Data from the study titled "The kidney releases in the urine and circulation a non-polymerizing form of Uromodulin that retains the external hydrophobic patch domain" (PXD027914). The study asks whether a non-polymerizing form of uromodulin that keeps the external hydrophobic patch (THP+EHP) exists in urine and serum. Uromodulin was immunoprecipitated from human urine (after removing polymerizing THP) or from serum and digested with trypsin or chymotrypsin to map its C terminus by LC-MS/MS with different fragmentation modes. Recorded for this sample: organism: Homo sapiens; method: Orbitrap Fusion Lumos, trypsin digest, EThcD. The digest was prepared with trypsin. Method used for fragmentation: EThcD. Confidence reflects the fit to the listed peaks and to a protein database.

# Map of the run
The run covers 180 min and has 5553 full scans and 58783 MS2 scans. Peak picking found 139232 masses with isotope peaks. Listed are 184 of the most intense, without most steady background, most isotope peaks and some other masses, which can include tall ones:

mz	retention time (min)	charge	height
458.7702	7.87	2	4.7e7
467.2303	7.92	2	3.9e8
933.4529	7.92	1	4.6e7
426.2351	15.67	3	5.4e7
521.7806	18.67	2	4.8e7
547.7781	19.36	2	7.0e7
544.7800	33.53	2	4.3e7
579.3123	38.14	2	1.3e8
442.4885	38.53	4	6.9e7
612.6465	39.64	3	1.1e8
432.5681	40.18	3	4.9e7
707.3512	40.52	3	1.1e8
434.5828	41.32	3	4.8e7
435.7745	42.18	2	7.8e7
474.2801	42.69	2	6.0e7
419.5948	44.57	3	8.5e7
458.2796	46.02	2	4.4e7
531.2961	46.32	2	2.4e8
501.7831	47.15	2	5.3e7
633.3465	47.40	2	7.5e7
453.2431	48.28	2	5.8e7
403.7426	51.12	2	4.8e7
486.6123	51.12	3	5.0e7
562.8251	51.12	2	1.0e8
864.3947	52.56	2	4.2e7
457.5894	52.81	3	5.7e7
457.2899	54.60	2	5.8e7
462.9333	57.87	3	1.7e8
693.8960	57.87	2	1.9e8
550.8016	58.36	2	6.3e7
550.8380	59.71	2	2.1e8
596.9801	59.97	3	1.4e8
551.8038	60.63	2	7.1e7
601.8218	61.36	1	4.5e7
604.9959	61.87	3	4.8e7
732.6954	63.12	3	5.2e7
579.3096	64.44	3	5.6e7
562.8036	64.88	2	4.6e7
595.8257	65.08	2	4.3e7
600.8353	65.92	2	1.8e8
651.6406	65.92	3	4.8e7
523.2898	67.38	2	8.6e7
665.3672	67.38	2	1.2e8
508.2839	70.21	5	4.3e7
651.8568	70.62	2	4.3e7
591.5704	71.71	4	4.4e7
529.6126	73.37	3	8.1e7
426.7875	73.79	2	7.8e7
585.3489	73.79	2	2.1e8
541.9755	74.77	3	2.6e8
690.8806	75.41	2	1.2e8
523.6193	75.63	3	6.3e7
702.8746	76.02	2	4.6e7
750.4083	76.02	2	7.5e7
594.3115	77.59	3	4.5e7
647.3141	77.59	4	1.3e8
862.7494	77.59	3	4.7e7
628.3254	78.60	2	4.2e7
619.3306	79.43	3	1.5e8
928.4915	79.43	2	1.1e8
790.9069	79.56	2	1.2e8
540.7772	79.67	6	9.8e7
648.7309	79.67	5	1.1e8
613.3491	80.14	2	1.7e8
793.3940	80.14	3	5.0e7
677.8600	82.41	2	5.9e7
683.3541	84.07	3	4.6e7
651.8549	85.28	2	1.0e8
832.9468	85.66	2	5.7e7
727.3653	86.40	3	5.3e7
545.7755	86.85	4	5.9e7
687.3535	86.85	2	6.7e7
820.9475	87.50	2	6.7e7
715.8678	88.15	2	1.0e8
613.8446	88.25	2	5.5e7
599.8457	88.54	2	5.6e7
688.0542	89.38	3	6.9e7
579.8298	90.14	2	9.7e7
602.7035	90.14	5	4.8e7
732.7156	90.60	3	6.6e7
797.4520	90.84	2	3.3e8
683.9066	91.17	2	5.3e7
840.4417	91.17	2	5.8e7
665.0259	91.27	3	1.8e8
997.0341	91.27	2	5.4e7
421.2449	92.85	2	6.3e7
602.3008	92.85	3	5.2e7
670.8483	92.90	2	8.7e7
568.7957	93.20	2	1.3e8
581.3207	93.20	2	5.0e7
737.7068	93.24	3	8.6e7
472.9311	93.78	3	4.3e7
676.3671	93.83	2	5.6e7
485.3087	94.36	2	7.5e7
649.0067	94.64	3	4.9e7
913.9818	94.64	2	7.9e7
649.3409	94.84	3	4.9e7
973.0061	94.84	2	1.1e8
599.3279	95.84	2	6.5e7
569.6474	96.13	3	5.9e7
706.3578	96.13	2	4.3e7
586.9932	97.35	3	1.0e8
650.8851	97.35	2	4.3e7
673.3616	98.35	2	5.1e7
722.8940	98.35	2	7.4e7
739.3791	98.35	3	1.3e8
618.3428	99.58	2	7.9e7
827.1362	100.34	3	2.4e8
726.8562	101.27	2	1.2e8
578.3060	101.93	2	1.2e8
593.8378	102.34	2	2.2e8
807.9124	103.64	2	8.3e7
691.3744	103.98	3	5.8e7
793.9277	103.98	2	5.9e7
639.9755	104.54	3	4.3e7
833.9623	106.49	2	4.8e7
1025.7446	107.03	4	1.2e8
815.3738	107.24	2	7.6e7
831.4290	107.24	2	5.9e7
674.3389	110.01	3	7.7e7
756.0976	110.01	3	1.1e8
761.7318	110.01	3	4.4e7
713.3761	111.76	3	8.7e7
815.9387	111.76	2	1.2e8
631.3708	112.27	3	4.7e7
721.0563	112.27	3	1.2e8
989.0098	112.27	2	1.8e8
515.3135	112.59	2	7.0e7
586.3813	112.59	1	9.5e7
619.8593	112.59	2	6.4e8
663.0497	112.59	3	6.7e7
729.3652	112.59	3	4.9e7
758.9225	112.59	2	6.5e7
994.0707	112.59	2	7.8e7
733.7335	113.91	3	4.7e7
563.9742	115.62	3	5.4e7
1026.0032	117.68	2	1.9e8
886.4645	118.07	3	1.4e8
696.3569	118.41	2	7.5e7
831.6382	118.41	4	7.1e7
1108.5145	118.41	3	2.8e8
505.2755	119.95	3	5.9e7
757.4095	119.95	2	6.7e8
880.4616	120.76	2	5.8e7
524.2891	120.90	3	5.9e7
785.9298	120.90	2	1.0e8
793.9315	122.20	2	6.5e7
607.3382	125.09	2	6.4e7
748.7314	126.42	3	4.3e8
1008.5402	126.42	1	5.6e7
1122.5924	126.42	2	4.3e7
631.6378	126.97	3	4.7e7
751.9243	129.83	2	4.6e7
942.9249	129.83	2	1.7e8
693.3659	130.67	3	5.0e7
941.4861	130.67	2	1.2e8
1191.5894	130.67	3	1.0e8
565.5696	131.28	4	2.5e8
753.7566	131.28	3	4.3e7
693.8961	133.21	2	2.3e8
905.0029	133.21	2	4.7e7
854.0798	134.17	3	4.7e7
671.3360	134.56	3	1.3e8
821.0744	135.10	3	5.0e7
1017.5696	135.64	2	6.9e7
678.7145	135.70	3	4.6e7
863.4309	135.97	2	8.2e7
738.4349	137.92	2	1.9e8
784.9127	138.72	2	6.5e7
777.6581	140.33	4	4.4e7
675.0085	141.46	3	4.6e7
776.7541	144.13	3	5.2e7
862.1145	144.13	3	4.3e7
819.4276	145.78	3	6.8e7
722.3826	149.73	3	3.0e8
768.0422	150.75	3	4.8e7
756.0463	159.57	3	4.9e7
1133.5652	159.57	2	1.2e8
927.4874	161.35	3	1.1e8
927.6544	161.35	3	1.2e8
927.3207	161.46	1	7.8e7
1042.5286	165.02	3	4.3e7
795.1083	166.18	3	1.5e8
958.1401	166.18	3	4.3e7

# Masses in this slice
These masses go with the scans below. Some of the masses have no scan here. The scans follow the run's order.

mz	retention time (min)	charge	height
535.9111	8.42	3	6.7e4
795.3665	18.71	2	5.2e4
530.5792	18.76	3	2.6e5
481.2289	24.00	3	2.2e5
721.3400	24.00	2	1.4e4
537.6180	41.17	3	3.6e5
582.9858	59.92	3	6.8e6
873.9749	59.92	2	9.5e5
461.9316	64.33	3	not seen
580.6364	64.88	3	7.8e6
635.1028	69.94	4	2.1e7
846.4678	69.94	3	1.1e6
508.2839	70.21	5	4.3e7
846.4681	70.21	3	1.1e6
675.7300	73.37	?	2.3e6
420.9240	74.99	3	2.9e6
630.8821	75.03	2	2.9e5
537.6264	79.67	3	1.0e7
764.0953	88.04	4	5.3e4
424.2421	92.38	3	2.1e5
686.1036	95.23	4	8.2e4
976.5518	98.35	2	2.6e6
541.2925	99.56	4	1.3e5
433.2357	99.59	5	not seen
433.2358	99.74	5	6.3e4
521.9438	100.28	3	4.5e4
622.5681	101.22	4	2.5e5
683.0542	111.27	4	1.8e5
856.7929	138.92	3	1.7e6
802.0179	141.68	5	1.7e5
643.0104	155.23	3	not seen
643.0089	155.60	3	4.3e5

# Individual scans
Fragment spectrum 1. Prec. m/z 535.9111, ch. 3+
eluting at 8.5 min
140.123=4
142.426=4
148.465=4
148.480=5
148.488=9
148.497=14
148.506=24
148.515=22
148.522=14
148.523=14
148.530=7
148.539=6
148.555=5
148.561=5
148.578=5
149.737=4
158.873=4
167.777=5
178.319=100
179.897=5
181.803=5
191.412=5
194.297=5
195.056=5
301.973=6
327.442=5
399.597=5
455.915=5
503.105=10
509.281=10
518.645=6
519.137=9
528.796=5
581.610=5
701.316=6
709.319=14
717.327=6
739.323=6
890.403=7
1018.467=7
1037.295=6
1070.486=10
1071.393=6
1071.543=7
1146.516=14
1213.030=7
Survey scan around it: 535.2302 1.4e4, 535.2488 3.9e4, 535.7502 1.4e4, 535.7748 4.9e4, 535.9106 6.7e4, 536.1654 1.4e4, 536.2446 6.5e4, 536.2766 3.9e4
Top candidate: STDAM(+15.99)THLQQESNK
Certainty: good, 90%
Peak identities:
y12 2+	709.32
c10	1146.52
c8	890.40
c9	1018.47
z6	717.33
z12 2+	701.32

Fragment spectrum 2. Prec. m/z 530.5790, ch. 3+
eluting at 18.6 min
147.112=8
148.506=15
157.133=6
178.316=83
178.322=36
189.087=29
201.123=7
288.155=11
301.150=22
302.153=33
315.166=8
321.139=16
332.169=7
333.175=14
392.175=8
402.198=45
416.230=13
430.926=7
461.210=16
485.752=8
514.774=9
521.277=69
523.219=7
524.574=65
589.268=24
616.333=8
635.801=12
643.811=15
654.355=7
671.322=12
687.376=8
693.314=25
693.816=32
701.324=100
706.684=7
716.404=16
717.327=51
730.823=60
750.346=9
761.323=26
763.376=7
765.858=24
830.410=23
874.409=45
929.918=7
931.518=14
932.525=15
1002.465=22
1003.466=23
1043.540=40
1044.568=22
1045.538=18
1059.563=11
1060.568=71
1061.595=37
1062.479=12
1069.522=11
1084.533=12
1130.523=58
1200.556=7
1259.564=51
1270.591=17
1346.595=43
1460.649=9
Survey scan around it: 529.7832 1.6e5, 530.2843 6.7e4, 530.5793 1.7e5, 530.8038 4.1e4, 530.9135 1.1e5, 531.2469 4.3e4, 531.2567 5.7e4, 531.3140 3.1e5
Against scan 1, this peptide measures about 16.00 Da lighter. The peaks in common include that scan's z6. Moved by the same mass, divided by the ion's charge: that scan's c8 to 874.41, c9 to 1002.47, c10 to 1130.52, y12 2+ to 701.32, z12 2+ to 693.31.
Top candidate: STDAMTHLQQESNK
Certainty: firm, 99%
Peak identities:
y12 2+	701.32
parent-H2O 3+	524.57
c13 2+	730.82
c10	1130.52
c11	1259.56
z6	717.33
c8	874.41
c12	1346.60
z12 2+ 13C	693.82
b2	189.09
c7	761.32
z12 2+	693.31
z5	589.27
z7	830.41
c9 13C	1003.47
c9	1002.47
z11	1270.59
z4	461.21
c3	321.14
y11 2+	643.81
z3+H	333.18
y9	1084.53
z11 2+	635.80
z9+H	1069.52
c13	1460.65
c4	392.18
y1	147.11
z3	332.17
c5	523.22

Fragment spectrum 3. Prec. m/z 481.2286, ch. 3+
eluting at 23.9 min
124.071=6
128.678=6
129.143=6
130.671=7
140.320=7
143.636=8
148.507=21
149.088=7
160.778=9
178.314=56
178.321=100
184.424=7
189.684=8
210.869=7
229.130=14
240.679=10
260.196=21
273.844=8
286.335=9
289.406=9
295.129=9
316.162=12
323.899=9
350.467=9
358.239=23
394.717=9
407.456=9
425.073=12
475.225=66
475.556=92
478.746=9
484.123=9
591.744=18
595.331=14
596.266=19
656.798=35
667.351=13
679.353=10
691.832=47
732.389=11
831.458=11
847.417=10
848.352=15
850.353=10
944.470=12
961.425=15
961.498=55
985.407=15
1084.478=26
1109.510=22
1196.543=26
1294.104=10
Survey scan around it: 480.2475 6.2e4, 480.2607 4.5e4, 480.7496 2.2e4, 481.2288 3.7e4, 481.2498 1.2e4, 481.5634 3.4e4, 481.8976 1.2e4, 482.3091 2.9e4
Top candidate: QTSFDDHHVDIK
Certainty: firm, 99%
Peak identities:
parent-NH3 3+	475.56
parent-H2O 3+	475.23
c11 2+	656.80
z10	1196.54
c9	1084.48
z9	1109.51
y2	260.20
c5	596.27
b10 2+	591.74
c7	848.35
c8	985.41
z5	595.33
z6	732.39
z7	847.42

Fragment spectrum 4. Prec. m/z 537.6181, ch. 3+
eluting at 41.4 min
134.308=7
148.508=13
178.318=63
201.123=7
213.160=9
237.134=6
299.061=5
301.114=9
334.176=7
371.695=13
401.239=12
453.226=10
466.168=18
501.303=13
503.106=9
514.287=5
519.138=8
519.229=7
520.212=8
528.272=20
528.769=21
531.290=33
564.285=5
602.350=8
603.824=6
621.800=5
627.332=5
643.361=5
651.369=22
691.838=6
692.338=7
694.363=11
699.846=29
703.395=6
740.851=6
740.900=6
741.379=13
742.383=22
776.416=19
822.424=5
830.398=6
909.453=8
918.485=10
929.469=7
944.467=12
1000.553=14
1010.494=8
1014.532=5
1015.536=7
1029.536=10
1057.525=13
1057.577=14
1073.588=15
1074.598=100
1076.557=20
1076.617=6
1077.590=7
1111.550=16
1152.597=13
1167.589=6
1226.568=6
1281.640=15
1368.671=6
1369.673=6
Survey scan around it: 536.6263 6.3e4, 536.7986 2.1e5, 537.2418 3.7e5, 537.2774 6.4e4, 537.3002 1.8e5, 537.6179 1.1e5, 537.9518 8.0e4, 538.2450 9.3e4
Top candidate: LVGVDTTSQHPESLK
Certainty: firm, 98%
Peak identities:
y13 2+	699.85
c10 2+ 13C	528.77
c10 2+	528.27
z10	1111.55
c12	1281.64
c11	1152.60
c14 2+	741.38
c5	501.30
z6	694.36
c9	918.49
b2	213.16
z8	909.45
c6	602.35
z9	1010.49
z13 2+ 13C	692.34
z13 2+	691.84
c13 13C	1369.67
c7	703.40
z11	1226.57
c13	1368.67
z7	822.42
y10 2+	564.29
y11 2+	621.80

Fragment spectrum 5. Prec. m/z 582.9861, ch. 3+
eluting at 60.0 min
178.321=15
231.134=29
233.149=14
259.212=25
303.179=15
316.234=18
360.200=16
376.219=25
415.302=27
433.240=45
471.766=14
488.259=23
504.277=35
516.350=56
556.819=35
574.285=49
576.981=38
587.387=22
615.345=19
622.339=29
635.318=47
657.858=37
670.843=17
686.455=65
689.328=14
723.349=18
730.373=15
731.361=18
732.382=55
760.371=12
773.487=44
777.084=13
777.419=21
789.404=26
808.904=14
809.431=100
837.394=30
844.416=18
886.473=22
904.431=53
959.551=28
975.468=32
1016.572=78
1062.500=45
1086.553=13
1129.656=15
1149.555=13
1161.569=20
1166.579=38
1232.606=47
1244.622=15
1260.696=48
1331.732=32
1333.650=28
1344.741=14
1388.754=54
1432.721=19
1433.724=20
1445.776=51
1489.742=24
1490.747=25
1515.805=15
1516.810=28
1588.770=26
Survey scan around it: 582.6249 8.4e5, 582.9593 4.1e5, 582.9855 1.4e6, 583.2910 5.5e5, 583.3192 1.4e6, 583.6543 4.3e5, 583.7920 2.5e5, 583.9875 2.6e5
Top candidate: IKGVTAVSADGLMAGGATK
Certainty: firm, 99%
Peak identities:
c18 2+	809.43
c11	1016.57
c7	686.46
c5	516.35
z8	732.38
c15	1388.75
z10	904.43
c16	1445.78
c13	1260.70
y7	635.32
z14	1232.61
y5	433.24
z12	1062.50
c8	773.49
parent-H2O 3+	576.98
b14 2+	657.86
y6	504.28
b12 2+	556.82
z11	975.47
c14	1331.73
b13 2+	622.34
y2-NH3	231.13
c10	959.55
c17	1516.81
z15	1333.65
c4	415.30
z9	789.40
z17+H	1490.75
c2	259.21
y4	376.22
z17	1489.74
z6	488.26
c6	587.39
z13	1161.57
z16+H	1433.72
z16	1432.72
c3	316.23
z4	360.20
z3	303.18
c12	1129.66
c17-H	1515.81
b10 2+	471.77
z2+H	233.15

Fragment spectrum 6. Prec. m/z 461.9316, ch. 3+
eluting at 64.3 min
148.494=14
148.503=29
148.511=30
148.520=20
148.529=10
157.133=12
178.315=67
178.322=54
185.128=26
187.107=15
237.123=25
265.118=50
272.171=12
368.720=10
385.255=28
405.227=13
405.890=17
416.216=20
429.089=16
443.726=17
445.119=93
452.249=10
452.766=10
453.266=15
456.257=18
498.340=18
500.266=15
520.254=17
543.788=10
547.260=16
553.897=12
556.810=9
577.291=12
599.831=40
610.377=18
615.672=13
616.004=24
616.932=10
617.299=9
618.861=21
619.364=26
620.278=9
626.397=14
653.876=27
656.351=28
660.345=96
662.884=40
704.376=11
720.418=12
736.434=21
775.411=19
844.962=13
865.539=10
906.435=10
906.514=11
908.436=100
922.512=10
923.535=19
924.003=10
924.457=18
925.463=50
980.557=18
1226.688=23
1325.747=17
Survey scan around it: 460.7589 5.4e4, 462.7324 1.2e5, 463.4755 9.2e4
Top candidate: MKQDLAAQLLPR
Certainty: firm, 99%
Peak identities:
y3	385.26
z11 2+ 13C	619.36
c11	1226.69
z11 2+	618.86
c7	775.41
y4	498.34
parent-NH3 3+	456.26
z9	980.56
z5	610.38
b8 2+	443.73
c4	520.25
b9 2+	500.27
y5	626.40
c3	405.23
y2	272.17
c6	704.38
z8	865.54
b10 2+	556.81

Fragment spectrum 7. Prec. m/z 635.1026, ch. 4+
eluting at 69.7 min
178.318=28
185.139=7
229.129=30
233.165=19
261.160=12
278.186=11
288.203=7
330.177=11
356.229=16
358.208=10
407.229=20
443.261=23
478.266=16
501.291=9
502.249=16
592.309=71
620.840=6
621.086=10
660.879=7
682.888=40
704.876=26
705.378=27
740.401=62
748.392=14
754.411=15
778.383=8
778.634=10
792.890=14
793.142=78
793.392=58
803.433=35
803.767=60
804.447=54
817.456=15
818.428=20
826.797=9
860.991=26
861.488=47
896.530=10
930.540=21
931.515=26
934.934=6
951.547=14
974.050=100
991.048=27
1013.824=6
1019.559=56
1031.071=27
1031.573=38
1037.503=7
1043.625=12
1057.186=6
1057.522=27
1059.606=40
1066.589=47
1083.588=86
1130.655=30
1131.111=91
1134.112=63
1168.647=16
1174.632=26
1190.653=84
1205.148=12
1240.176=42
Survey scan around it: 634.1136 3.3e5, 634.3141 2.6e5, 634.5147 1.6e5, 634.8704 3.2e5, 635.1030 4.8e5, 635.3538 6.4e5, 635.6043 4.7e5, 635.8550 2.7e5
Top candidate: IFEANKPLLSHPDKIYPGQTLR
Certainty: firm, 99%
Peak identities:
z17 2+	974.05
z20 2+	1131.11
c19 2+	1083.59
y10	1190.65
c5	592.31
c20 2+	1134.11
c13 2+	740.40
z21 3+ 13C	803.77
c18 2+	1019.56
c14 2+	804.45
z19 2+	1066.59
c15 2+ 13C	861.49
c12 2+	682.89
z9	1059.61
z18 2+ 13C	1031.57
z21 3+	803.43
c10	1130.66
z18 2+	1031.07
c17 2+	991.05
z12 2+ 13C	705.38
z10	1174.63
z12 2+	704.88
z8	931.52
c15 2+	860.99
c8	930.54
c3	407.23
z7	818.43
a2	233.17
c4	478.27
c7	817.46
z20 3+	754.41
z13 2+	748.39
b2	261.16
c9	1043.63
c2	278.19
z4	501.29
y2	288.20

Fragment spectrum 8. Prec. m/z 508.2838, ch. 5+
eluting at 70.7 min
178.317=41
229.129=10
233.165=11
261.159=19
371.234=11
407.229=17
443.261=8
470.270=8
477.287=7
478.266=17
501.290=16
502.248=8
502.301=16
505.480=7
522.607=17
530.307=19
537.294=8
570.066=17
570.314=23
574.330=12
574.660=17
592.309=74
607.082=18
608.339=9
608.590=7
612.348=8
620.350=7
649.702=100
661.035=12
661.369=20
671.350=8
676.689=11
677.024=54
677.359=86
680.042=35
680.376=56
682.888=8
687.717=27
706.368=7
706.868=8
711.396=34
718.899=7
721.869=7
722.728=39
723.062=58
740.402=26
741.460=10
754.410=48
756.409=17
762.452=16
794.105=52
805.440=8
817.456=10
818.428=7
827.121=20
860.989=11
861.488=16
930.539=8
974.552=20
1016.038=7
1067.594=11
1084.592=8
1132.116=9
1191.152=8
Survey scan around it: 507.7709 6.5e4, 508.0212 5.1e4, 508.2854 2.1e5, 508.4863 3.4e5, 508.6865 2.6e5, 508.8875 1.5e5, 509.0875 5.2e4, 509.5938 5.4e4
Same neutral mass as scan 7, at another charge. Shared peaks include scan 7's c7, c8, c12 2+, c13 2+, c15 2+, z4, z7 and z20 3+.
Top candidate: IFEANKPLLSHPDKIYPGQTLR
Certainty: firm, 99%
Peak identities:
z17 3+	649.70
c5	592.31
c19 3+ 13C	723.06
c18 3+ 13C	680.38
c21 3+	794.11
z20 3+	754.41
c19 3+	722.73
c18 3+	680.04
z19 3+	711.40
z18 3+	687.72
c13 2+	740.40
c17 3+ 13C	661.37
z9 2+	530.31
b2	261.16
c3	407.23
c4	478.27
z4+H	502.30
z4	501.29
c15 2+ 13C	861.49
c17 3+	661.04
y5	574.33
a2	233.17
c15 2+	860.99
c7	817.46
c12 2+	682.89
c8	930.54
y16 3+	612.35
z7	818.43

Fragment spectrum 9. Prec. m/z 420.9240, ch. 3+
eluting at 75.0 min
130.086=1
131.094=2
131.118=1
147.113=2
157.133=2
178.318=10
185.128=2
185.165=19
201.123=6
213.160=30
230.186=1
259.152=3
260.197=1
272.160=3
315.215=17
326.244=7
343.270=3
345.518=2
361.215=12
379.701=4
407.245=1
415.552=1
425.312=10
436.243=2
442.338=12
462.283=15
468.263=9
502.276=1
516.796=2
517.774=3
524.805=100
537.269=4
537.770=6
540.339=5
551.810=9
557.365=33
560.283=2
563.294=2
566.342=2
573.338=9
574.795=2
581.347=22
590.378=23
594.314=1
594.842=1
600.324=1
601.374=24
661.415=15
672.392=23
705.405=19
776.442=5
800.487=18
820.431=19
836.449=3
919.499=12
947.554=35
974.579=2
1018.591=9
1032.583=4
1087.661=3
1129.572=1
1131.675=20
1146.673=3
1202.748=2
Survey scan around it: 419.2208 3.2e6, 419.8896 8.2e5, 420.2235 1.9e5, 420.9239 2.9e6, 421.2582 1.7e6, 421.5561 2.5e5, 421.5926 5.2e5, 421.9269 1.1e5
Top candidate: VLIVDDKFALK
Certainty: firm, 99%
Peak identities:
y9 2+	524.81
c8	947.55
c5	557.37
b2	213.16
c6	672.39
z5	590.38
y10 2+	581.35
c10	1131.68
z6	705.41
a2	185.17
z7	820.43
c7	800.49
z3	315.22
z4	462.28
c4	442.34
y6 2+	361.22
z8	919.50
b4	425.31
c9	1018.59
z10 2+	573.34
y8 2+	468.26
b3	326.24
b5	540.34
z9	1032.58
c3	343.27
z10+H	1146.67
y7	836.45
int. AL-CO	157.13
y1	147.11
c10 2+	566.34
z9 2+	516.80
int. AL	185.13
z1	131.09
y2	260.20
c2	230.19
y1-NH3	130.09

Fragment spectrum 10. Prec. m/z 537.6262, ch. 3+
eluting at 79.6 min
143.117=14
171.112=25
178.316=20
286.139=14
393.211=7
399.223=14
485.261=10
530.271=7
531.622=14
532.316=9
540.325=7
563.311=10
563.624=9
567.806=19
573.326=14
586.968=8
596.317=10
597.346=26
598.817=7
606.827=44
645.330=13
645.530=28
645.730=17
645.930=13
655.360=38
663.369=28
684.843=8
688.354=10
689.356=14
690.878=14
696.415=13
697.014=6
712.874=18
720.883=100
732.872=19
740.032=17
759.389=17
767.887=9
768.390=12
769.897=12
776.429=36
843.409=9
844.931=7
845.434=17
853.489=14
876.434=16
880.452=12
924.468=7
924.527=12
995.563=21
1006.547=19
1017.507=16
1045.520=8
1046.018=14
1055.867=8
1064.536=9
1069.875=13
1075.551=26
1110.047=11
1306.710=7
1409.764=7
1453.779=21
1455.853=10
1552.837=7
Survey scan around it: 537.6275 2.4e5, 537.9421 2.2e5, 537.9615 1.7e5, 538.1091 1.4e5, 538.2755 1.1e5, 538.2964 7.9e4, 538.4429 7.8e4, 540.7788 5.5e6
Top candidate: GLDLSRPPAADPVFR
Certainty: firm, 99%
Peak identities:
y13 2+	720.88
y11 2+	606.83
z12 2+	655.36
y12 2+	663.37
b11-H2O	1075.55
b2	171.11
c10	995.56
c14	1453.78
z13 2+	712.87
z7	759.39
b3	286.14
c8	853.49
b4	399.22
a2	143.12
parent-H2O 3+	531.62
c9	924.53
z6	688.35
y10 2+	563.31
y9 2+	485.26
c13	1306.71
z11 2+	598.82

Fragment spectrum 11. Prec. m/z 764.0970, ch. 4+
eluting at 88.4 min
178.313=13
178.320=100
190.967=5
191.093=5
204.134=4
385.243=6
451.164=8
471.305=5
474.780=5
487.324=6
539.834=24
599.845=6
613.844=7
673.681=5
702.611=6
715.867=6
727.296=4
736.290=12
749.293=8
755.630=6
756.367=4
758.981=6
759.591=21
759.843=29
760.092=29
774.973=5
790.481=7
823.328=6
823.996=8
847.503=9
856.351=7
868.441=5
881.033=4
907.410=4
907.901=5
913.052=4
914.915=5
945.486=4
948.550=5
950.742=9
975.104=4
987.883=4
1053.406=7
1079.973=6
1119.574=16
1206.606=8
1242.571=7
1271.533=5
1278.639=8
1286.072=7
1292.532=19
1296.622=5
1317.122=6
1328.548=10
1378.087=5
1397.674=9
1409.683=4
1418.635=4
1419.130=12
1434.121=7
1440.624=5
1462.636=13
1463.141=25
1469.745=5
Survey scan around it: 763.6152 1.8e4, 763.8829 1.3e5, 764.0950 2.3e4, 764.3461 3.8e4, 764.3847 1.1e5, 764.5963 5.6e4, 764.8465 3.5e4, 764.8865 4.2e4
Top candidate: NSGAHTVVEGTGDHC(+57.02)C(+57.02)EYMTGGFVAVLGK
Certainty: firm, 99%
Peak identities:
parent-NH3 4+	759.84
parent-NH3 4+ 13C	760.09
c28 2+ 13C	1463.14
parent-H2O 4+	759.59
c24 2+	1292.53
c28 2+	1462.64
z27 2+ 13C	1419.13
b20 3+	736.29
y9	847.50
b27 3+	950.74
c27 2+	1434.12
b19 2+	1053.41
b24 3+	856.35
y8	790.48
c13	1242.57
z24 2+	1286.07
y5	487.32
b19 3+	702.61
b23 3+	823.33
y20 2+	1079.97
z5	471.31
y10	948.55
y16 2+	914.92
y10 2+	474.78
z28 3+	975.10
b26 3+	913.05
z27 2+	1418.64
y2	204.13
b18 2+	987.88

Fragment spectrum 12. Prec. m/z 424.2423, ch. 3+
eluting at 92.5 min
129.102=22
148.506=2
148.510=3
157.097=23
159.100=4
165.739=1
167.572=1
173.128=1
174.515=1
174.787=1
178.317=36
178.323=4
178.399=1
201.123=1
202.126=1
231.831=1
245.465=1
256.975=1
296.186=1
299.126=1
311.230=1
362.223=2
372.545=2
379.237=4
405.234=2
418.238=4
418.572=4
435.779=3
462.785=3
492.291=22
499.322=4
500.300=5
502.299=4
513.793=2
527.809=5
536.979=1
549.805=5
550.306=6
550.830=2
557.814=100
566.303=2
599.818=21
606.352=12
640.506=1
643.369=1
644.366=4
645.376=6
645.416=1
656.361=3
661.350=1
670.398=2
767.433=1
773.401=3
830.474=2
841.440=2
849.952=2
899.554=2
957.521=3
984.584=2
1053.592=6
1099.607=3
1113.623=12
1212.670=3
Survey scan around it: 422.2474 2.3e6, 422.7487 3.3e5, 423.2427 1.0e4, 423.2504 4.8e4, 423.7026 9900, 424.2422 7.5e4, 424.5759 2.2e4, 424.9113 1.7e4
Top candidate: GVDELLEAIRR
Certainty: firm, 98%
Peak identities:
y9 2+	557.81
b2	157.10
z8 2+	492.29
a2	129.10
c10	1113.62
z9 2+ 13C	550.31
z9 2+	549.81
y8 2+	500.30
parent-H2O 3+ 13C	418.57
c6	644.37
z4	499.32
z1	159.10
parent-H2O 3+	418.24
y6 2+	379.24
c7	773.40
c9	957.52
y7 2+	435.78
z9+H	1099.61
z8+H	984.58
y10 3+	405.23

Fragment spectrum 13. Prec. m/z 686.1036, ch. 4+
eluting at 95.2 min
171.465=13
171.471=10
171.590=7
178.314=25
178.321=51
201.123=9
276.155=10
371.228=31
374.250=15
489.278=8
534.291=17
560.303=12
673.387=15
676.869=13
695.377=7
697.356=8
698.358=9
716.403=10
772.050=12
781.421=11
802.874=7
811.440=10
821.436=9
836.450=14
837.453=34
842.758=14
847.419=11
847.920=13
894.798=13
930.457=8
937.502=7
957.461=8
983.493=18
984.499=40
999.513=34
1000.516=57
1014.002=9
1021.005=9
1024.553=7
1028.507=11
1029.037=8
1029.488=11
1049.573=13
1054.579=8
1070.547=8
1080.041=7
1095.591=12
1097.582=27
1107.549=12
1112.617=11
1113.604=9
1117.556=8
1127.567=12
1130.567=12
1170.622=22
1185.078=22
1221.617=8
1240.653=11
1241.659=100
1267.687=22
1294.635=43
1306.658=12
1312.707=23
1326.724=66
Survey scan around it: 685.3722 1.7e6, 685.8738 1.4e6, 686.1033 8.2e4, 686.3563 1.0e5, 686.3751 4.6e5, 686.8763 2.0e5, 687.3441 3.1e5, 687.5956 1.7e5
Top candidate: SIRDNLLYGKPDATDEELWAAVHK
Certainty: firm, 99%
Peak identities:
z21 2+	1185.08
c3	374.25
c9	1049.57
z15 2+ 13C	847.92
z20 2+	1127.57
c23 2+	1306.66
z15 2+	847.42
c14 2+	781.42
c6	716.40
b2	201.12
z18 2+	1014.00
c4	489.28
z19 2+	1070.55
c19 2+	1117.56
z17 2+	957.46
z6	695.38
z8	937.50
Likely interfering peptide: SLGLYYINVAEK (2+, m/z 685.37): y2 276.16, b4 371.23, b5 534.29, y5 560.30, y6 673.39, b6 697.36, y7 836.45, y8 999.51

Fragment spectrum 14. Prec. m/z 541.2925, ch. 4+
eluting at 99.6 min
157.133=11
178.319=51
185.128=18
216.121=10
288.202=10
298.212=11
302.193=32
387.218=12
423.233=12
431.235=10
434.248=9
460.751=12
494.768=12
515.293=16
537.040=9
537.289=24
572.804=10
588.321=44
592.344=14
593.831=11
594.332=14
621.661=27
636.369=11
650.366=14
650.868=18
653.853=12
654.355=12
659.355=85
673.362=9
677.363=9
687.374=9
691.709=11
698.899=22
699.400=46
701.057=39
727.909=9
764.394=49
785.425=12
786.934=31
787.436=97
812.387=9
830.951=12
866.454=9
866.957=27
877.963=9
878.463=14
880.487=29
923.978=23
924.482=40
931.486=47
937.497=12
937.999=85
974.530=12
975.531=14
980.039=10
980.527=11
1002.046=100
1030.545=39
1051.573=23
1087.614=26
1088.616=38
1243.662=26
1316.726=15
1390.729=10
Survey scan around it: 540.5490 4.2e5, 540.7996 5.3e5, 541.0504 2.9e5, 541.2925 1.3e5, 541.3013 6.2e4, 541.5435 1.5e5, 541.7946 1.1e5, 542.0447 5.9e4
Top candidate: RQELESLLQEFHINHIR
Certainty: firm, 98%
Peak identities:
c12 2+	764.39
z15 2+	931.49
c2	302.19
z14 2+	866.96
c10	1243.66
c14 2+ 13C	878.46
z7 2+	460.75
z6 2+	387.22
y10 2+ 13C	654.36
y10 2+	653.85
z5	636.37
y2	288.20
c11	1390.73
c3 2+	216.12
c3	431.24
c14 2+	877.96
c5	673.36
y14-NH3 2+	866.45

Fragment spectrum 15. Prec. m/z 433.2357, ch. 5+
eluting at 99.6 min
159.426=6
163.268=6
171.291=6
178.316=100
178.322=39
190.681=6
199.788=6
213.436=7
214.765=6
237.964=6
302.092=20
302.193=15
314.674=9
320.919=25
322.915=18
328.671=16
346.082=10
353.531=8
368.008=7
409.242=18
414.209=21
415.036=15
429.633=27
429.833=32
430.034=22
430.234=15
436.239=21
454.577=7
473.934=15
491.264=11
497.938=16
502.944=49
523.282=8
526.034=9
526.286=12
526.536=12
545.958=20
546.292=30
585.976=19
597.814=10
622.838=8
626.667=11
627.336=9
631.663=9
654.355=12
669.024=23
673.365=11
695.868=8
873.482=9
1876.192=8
Top candidate: RQELESLLQEFHINHIR
Certainty: firm, 98%
Peak identities:
y12 3+	502.94
parent-NH3 5+	429.83
y13 3+ 13C	546.29
parent-H2O 5+	429.63
c16 3+	669.02
parent-NH3 5+ 13C	430.03
y10 3+	436.24
b3	414.21
y13 3+	545.96
z3	409.24
b5 2+	328.67
c2	302.19
y11 3+	473.93
parent-NH3 5+ 13C2	430.23
y15 3+	626.67
c5	673.37
c7	873.48
z4	523.28
c11 2+	695.87

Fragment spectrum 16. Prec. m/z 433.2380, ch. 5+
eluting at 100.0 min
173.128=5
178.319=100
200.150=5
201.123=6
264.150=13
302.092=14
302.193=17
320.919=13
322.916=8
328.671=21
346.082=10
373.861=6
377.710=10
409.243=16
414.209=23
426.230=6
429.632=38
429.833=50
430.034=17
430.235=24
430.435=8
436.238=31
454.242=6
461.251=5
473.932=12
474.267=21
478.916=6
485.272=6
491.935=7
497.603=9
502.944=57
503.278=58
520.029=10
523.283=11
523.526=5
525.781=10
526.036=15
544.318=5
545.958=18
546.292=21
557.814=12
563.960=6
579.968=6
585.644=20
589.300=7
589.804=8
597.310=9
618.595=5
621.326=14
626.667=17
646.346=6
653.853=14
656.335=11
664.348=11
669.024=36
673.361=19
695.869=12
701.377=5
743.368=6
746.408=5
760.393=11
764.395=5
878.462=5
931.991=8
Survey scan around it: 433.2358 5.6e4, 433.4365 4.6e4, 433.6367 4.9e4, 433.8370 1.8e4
The same precursor as scan 15 and at about the same time. The peaks in common include scan 15's c16 3+, y10 3+, y11 3+, y12 3+, y13 3+, y15 3+, z3 and z4.
Top candidate: RQELESLLQEFHINHIR
Certainty: good, 90%
Peak identities:
y12 3+ 13C	503.28
y12 3+	502.94
parent-NH3 5+	429.83
parent-H2O 5+	429.63
c16 3+	669.02
y10 3+	436.24
parent-NH3 5+ 13C2	430.24
b3	414.21
b5 2+	328.67
y13 3+ 13C	546.29
y11 3+ 13C	474.27
c14 3+	585.64
c5	673.36
y13 3+	545.96
parent-NH3 5+ 13C	430.03
y15 3+	626.67
c2	302.19
z3	409.24
z15 3+	621.33
y10 2+	653.85
b4 2+	264.15
y11 3+	473.93
c9 2+	557.81
c11 2+	695.87
b5	656.34
c6	760.39
z4	523.28
z12 3+	497.60
y9 2+	597.31
parent-NH3 5+ 13C3	430.44
z9 2+ 13C	589.80
z9 2+	589.30
b14 3+	579.97
int. SL	201.12
b6	743.37
b8 2+	485.27
c4	544.32
c12 2+	764.40
int. SL-CO	173.13

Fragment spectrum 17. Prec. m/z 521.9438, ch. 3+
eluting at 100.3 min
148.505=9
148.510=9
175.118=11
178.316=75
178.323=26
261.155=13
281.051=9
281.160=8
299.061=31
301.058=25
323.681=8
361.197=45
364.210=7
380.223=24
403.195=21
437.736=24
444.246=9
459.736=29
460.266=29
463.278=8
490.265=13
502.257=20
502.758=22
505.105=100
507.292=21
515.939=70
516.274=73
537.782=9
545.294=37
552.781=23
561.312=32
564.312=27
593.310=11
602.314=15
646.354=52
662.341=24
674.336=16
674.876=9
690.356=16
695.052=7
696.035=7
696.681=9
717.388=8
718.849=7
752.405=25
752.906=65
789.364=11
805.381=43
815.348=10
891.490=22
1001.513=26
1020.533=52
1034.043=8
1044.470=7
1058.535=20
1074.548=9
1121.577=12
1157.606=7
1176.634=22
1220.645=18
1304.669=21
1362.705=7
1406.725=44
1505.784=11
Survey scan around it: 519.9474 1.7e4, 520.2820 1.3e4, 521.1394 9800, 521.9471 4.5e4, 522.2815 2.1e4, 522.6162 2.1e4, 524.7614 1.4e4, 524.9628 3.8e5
Top candidate: DKFVGVIDETVWR
Certainty: firm, 99%
Peak identities:
parent-H2O 3+ 13C	516.27
parent-H2O 3+	515.94
b6	646.35
c9	1020.53
y2	361.20
c12	1406.73
y6	805.38
z4	545.29
y4	561.31
y3	460.27
y7 2+	459.74
c5	564.31
z8	1001.51
b7 2+	380.22
b8 2+	437.74
b10 2+	552.78
b9 2+ 13C	502.76
c8	891.49
c4	507.29
y6 2+	403.20
z11	1304.67
z9	1058.54
b9 2+	502.26
c11	1220.65
y5	690.36
z5	674.34
b11 2+	602.31
b4	490.27
c2	261.16
c10	1121.58
z6	789.36
b11-H2O 2+	593.31
y1	175.12
y9 2+	537.78
z3	444.25
y9	1074.55
y4 2+	281.16
b6 2+	323.68
z10	1157.61

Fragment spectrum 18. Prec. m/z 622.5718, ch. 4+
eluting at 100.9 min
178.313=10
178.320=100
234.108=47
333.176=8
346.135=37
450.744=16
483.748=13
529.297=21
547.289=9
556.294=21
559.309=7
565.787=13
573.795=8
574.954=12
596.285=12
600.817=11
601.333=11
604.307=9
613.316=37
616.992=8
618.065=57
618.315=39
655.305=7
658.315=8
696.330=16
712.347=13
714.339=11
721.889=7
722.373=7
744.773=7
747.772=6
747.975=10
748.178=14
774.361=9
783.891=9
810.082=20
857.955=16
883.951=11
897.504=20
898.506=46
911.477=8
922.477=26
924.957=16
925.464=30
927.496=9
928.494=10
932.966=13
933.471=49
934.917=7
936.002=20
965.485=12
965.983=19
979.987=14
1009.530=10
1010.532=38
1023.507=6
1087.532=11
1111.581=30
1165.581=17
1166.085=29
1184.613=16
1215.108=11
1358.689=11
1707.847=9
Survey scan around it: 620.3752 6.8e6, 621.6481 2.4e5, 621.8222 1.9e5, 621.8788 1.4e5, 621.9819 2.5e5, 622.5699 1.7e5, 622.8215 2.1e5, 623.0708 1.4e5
Top candidate: EALVEYLSAHLDKLDEDSQRR
Certainty: good, 90%
Peak identities:
parent-H2O 4+	618.07
parent-NH3 4+	618.32
c20 2+ 13C	1166.09
c8	922.48
z16 2+ 13C	965.98
c20 2+	1165.58
c15 2+	857.96
c17 2+	979.99
c10 2+	565.79
z16 2+	965.49
z15 2+	883.95
y18 2+	1087.53
c12	1358.69
z13 2+	783.89
z6	774.36
y9 2+	573.80
c6	722.37
c5	559.31
c18 2+	1023.51

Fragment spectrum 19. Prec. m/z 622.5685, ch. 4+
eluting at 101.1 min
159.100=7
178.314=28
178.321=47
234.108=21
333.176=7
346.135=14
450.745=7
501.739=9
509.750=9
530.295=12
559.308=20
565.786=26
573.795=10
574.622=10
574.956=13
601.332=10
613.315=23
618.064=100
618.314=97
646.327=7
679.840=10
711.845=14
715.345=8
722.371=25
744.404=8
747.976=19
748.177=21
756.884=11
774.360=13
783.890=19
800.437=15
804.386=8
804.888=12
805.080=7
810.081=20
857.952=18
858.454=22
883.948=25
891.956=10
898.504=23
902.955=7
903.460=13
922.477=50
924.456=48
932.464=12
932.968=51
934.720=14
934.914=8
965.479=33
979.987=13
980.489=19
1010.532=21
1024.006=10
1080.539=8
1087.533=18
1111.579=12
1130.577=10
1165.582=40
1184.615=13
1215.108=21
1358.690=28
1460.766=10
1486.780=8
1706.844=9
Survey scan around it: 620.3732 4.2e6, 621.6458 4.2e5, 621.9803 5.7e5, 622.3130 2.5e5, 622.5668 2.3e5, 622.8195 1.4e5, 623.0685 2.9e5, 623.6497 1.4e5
Same precursor as scan 18 and at about the same time. Shared peaks include that scan's c17 2+, c20 2+, y9 2+, y18 2+, z6, z13 2+, z15 2+ and z16 2+.
Top candidate: EALVEYLSAHLDKLDEDSQRR
Certainty: firm, 99%
Peak identities:
parent-H2O 4+	618.06
parent-NH3 4+	618.31
c8	922.48
c20 2+	1165.58
z16 2+	965.48
c12	1358.69
z15 2+	883.95
c6	722.37
c15 2+ 13C	858.45
c5	559.31
z13 2+	783.89
c17 2+ 13C	980.49
c15 2+	857.95
y18 2+	1087.53
c14 2+	800.44
z6	774.36
c17 2+	979.99
z4	530.30
y15 2+	891.96
c10	1130.58
y9 2+	573.80
y8 2+	509.75
z8 2+	501.74
c13	1486.78
z1	159.10
z5+H	646.33

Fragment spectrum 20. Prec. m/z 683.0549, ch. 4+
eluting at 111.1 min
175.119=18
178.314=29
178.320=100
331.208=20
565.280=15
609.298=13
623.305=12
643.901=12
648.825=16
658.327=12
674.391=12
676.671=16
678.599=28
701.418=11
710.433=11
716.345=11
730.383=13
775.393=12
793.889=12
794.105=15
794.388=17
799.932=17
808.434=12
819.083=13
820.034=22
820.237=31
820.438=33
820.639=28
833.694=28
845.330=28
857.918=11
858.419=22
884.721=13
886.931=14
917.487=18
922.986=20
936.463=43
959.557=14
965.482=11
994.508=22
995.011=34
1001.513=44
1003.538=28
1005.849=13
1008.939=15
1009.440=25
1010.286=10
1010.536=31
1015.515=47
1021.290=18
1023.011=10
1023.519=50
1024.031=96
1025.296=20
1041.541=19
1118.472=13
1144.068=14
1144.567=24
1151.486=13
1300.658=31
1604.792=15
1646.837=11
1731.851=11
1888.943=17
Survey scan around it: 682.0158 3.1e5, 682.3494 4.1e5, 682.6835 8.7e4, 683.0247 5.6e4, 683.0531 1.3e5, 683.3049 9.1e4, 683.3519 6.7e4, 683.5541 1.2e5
Top candidate: no confident match

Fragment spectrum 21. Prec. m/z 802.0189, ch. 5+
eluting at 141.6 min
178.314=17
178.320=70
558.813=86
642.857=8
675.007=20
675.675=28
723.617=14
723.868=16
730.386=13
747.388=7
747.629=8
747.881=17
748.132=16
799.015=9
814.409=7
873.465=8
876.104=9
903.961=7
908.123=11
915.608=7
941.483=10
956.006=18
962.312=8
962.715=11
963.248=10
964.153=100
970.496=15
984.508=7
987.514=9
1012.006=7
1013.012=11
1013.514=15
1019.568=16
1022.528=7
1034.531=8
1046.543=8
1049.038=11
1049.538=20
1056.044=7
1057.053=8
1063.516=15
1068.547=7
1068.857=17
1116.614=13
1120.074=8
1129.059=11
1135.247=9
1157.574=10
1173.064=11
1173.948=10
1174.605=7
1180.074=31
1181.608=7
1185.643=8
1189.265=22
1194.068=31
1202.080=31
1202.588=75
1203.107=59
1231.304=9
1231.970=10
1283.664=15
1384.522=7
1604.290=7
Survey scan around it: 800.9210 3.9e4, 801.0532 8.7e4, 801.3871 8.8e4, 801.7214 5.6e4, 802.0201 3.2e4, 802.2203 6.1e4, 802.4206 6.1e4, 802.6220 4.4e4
Top candidate: LDADGGLTLALQHHEPPKAEQSNWLPAPPGPFYAVLR
Certainty: good, 90%
Peak identities:
b27 3+	964.15
y10 2+	558.81
b23-H2O 2+	1203.11
c33 3+	1189.27
z19 2+ 13C	1049.54
c18 2+	956.01
y9	1019.57
z18 2+	1013.51
c36 3+	1283.66
c14 2+	730.39
y10	1116.61
b25 3+	908.12
z19 2+	1049.04
y18-NH3 2+	1013.01
z25 3+	941.48
c24 3+	876.10
c21 2+	1120.07
y12 2+	642.86
c29 3+	1034.53
y19 2+	1057.05
c12	1185.64
c9	873.47
c20 2+	1056.04

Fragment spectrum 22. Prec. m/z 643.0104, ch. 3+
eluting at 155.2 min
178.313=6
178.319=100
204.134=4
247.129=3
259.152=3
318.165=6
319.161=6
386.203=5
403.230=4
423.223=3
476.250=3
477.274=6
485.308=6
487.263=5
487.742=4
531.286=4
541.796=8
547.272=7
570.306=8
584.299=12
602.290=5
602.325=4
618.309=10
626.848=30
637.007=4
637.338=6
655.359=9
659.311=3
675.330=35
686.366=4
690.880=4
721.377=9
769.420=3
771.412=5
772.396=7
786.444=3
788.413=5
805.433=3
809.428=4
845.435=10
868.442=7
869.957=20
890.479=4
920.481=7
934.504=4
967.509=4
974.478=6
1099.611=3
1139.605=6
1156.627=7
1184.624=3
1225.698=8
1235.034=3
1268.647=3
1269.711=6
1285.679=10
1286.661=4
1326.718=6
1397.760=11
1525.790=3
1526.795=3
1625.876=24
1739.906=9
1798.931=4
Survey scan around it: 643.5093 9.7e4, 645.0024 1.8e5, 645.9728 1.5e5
Top candidate: ATNVGAALAAIEGLGADIDGK
Certainty: tentative, 50%
Runners-up: ATNVGAALAAIEGLGADLDGK [tentative, 50%]
Mass alone cannot separate the I and L versions.
Peak identities for the leading candidate:
y7	675.33
c18	1625.88
z19 2+	869.96
c16	1397.76
y9	845.44
y6	618.31
z19+H	1739.91
c13	1156.63
y5	547.27
z8	772.40
z20 2+	920.48
c14	1269.71
parent-NH3 3+	637.34
y10	974.48
y3	319.16
b13	1139.61
z6	602.29
y8	788.41
y17 2+	771.41
b4	386.20
y2	204.13
parent-H2O 3+	637.01
c6	531.29
c7	602.33
y10 2+	487.74
c4	403.23
y9 2+	423.22
z17+H	1526.80
c12	1099.61
c9	786.44
z7	659.31
b9	769.42
z17	1525.79

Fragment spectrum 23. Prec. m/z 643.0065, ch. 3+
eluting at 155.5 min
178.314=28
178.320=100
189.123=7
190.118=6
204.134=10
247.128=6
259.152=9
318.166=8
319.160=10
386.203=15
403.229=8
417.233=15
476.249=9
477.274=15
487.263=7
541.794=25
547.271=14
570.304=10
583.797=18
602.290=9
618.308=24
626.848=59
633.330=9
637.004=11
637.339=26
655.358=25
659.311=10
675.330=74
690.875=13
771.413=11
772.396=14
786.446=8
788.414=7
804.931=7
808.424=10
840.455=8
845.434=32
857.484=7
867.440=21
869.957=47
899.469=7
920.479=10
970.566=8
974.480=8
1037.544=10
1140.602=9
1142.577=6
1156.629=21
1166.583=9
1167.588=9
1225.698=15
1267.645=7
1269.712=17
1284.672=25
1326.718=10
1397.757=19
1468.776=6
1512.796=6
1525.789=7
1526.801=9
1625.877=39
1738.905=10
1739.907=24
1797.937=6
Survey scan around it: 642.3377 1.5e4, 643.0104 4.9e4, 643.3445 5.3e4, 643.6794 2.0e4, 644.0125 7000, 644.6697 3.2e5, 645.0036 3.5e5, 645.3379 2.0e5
Top candidate: ATNVGAALAAIEGLGADIDGK
Certainty: tentative, 45%
Runners-up: ATNVGAALAAIEGLGADLDGK [tentative, 45%]
Mass alone cannot separate the I and L versions.
Peak identities for the leading candidate:
y7	675.33
z19 2+	869.96
c18	1625.88
y9	845.43
parent-H2O 3+ 13C	637.34
y6	618.31
z19+H	1739.91
c13	1156.63
c14	1269.71
b4	386.20
z4+H	417.23
y5	547.27
z8	772.40
parent-H2O 3+	637.00
y17 2+	771.41
y3	319.16
z19	1738.91
y2	204.13
z20 2+	920.48
z7	659.31
z6	602.29
z17+H	1526.80
c4	403.23
c11	970.57
b10	840.46
c9	786.45
y10	974.48
c10	857.48
y8	788.41
z17	1525.79
z2+H	189.12
z16	1468.78
c20	1797.94
c17	1512.80
z12	1142.58
c2	190.12

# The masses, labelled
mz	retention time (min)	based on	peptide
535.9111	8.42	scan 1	STDAM(+15.99)THLQQESNK
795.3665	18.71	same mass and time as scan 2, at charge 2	STDAMTHLQQESNK
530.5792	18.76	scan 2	STDAMTHLQQESNK
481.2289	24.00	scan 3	QTSFDDHHVDIK
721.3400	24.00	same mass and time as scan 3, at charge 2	QTSFDDHHVDIK
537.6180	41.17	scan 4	LVGVDTTSQHPESLK
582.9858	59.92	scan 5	IKGVTAVSADGLMAGGATK
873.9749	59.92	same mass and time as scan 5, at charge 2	IKGVTAVSADGLMAGGATK
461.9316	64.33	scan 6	MKQDLAAQLLPR
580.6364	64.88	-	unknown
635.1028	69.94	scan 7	IFEANKPLLSHPDKIYPGQTLR
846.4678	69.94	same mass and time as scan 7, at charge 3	IFEANKPLLSHPDKIYPGQTLR
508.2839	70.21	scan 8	IFEANKPLLSHPDKIYPGQTLR
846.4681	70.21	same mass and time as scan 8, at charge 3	IFEANKPLLSHPDKIYPGQTLR
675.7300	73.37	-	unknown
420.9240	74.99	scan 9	VLIVDDKFALK
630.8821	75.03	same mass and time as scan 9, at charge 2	VLIVDDKFALK
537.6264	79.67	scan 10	GLDLSRPPAADPVFR
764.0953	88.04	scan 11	NSGAHTVVEGTGDHC(+57.02)C(+57.02)EYMTGGFVAVLGK
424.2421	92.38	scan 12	GVDELLEAIRR
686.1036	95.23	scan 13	SIRDNLLYGKPDATDEELWAAVHK
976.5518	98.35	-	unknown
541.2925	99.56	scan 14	RQELESLLQEFHINHIR
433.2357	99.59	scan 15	RQELESLLQEFHINHIR
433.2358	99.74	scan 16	RQELESLLQEFHINHIR
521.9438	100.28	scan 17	DKFVGVIDETVWR
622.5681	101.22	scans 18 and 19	EALVEYLSAHLDKLDEDSQRR
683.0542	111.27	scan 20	unknown
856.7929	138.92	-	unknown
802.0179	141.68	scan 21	LDADGGLTLALQHHEPPKAEQSNWLPAPPGPFYAVLR
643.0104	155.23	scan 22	ATNVGAALAAIEGLGADIDGK (I or L uncertain)
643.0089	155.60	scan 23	ATNVGAALAAIEGLGADIDGK (I or L uncertain)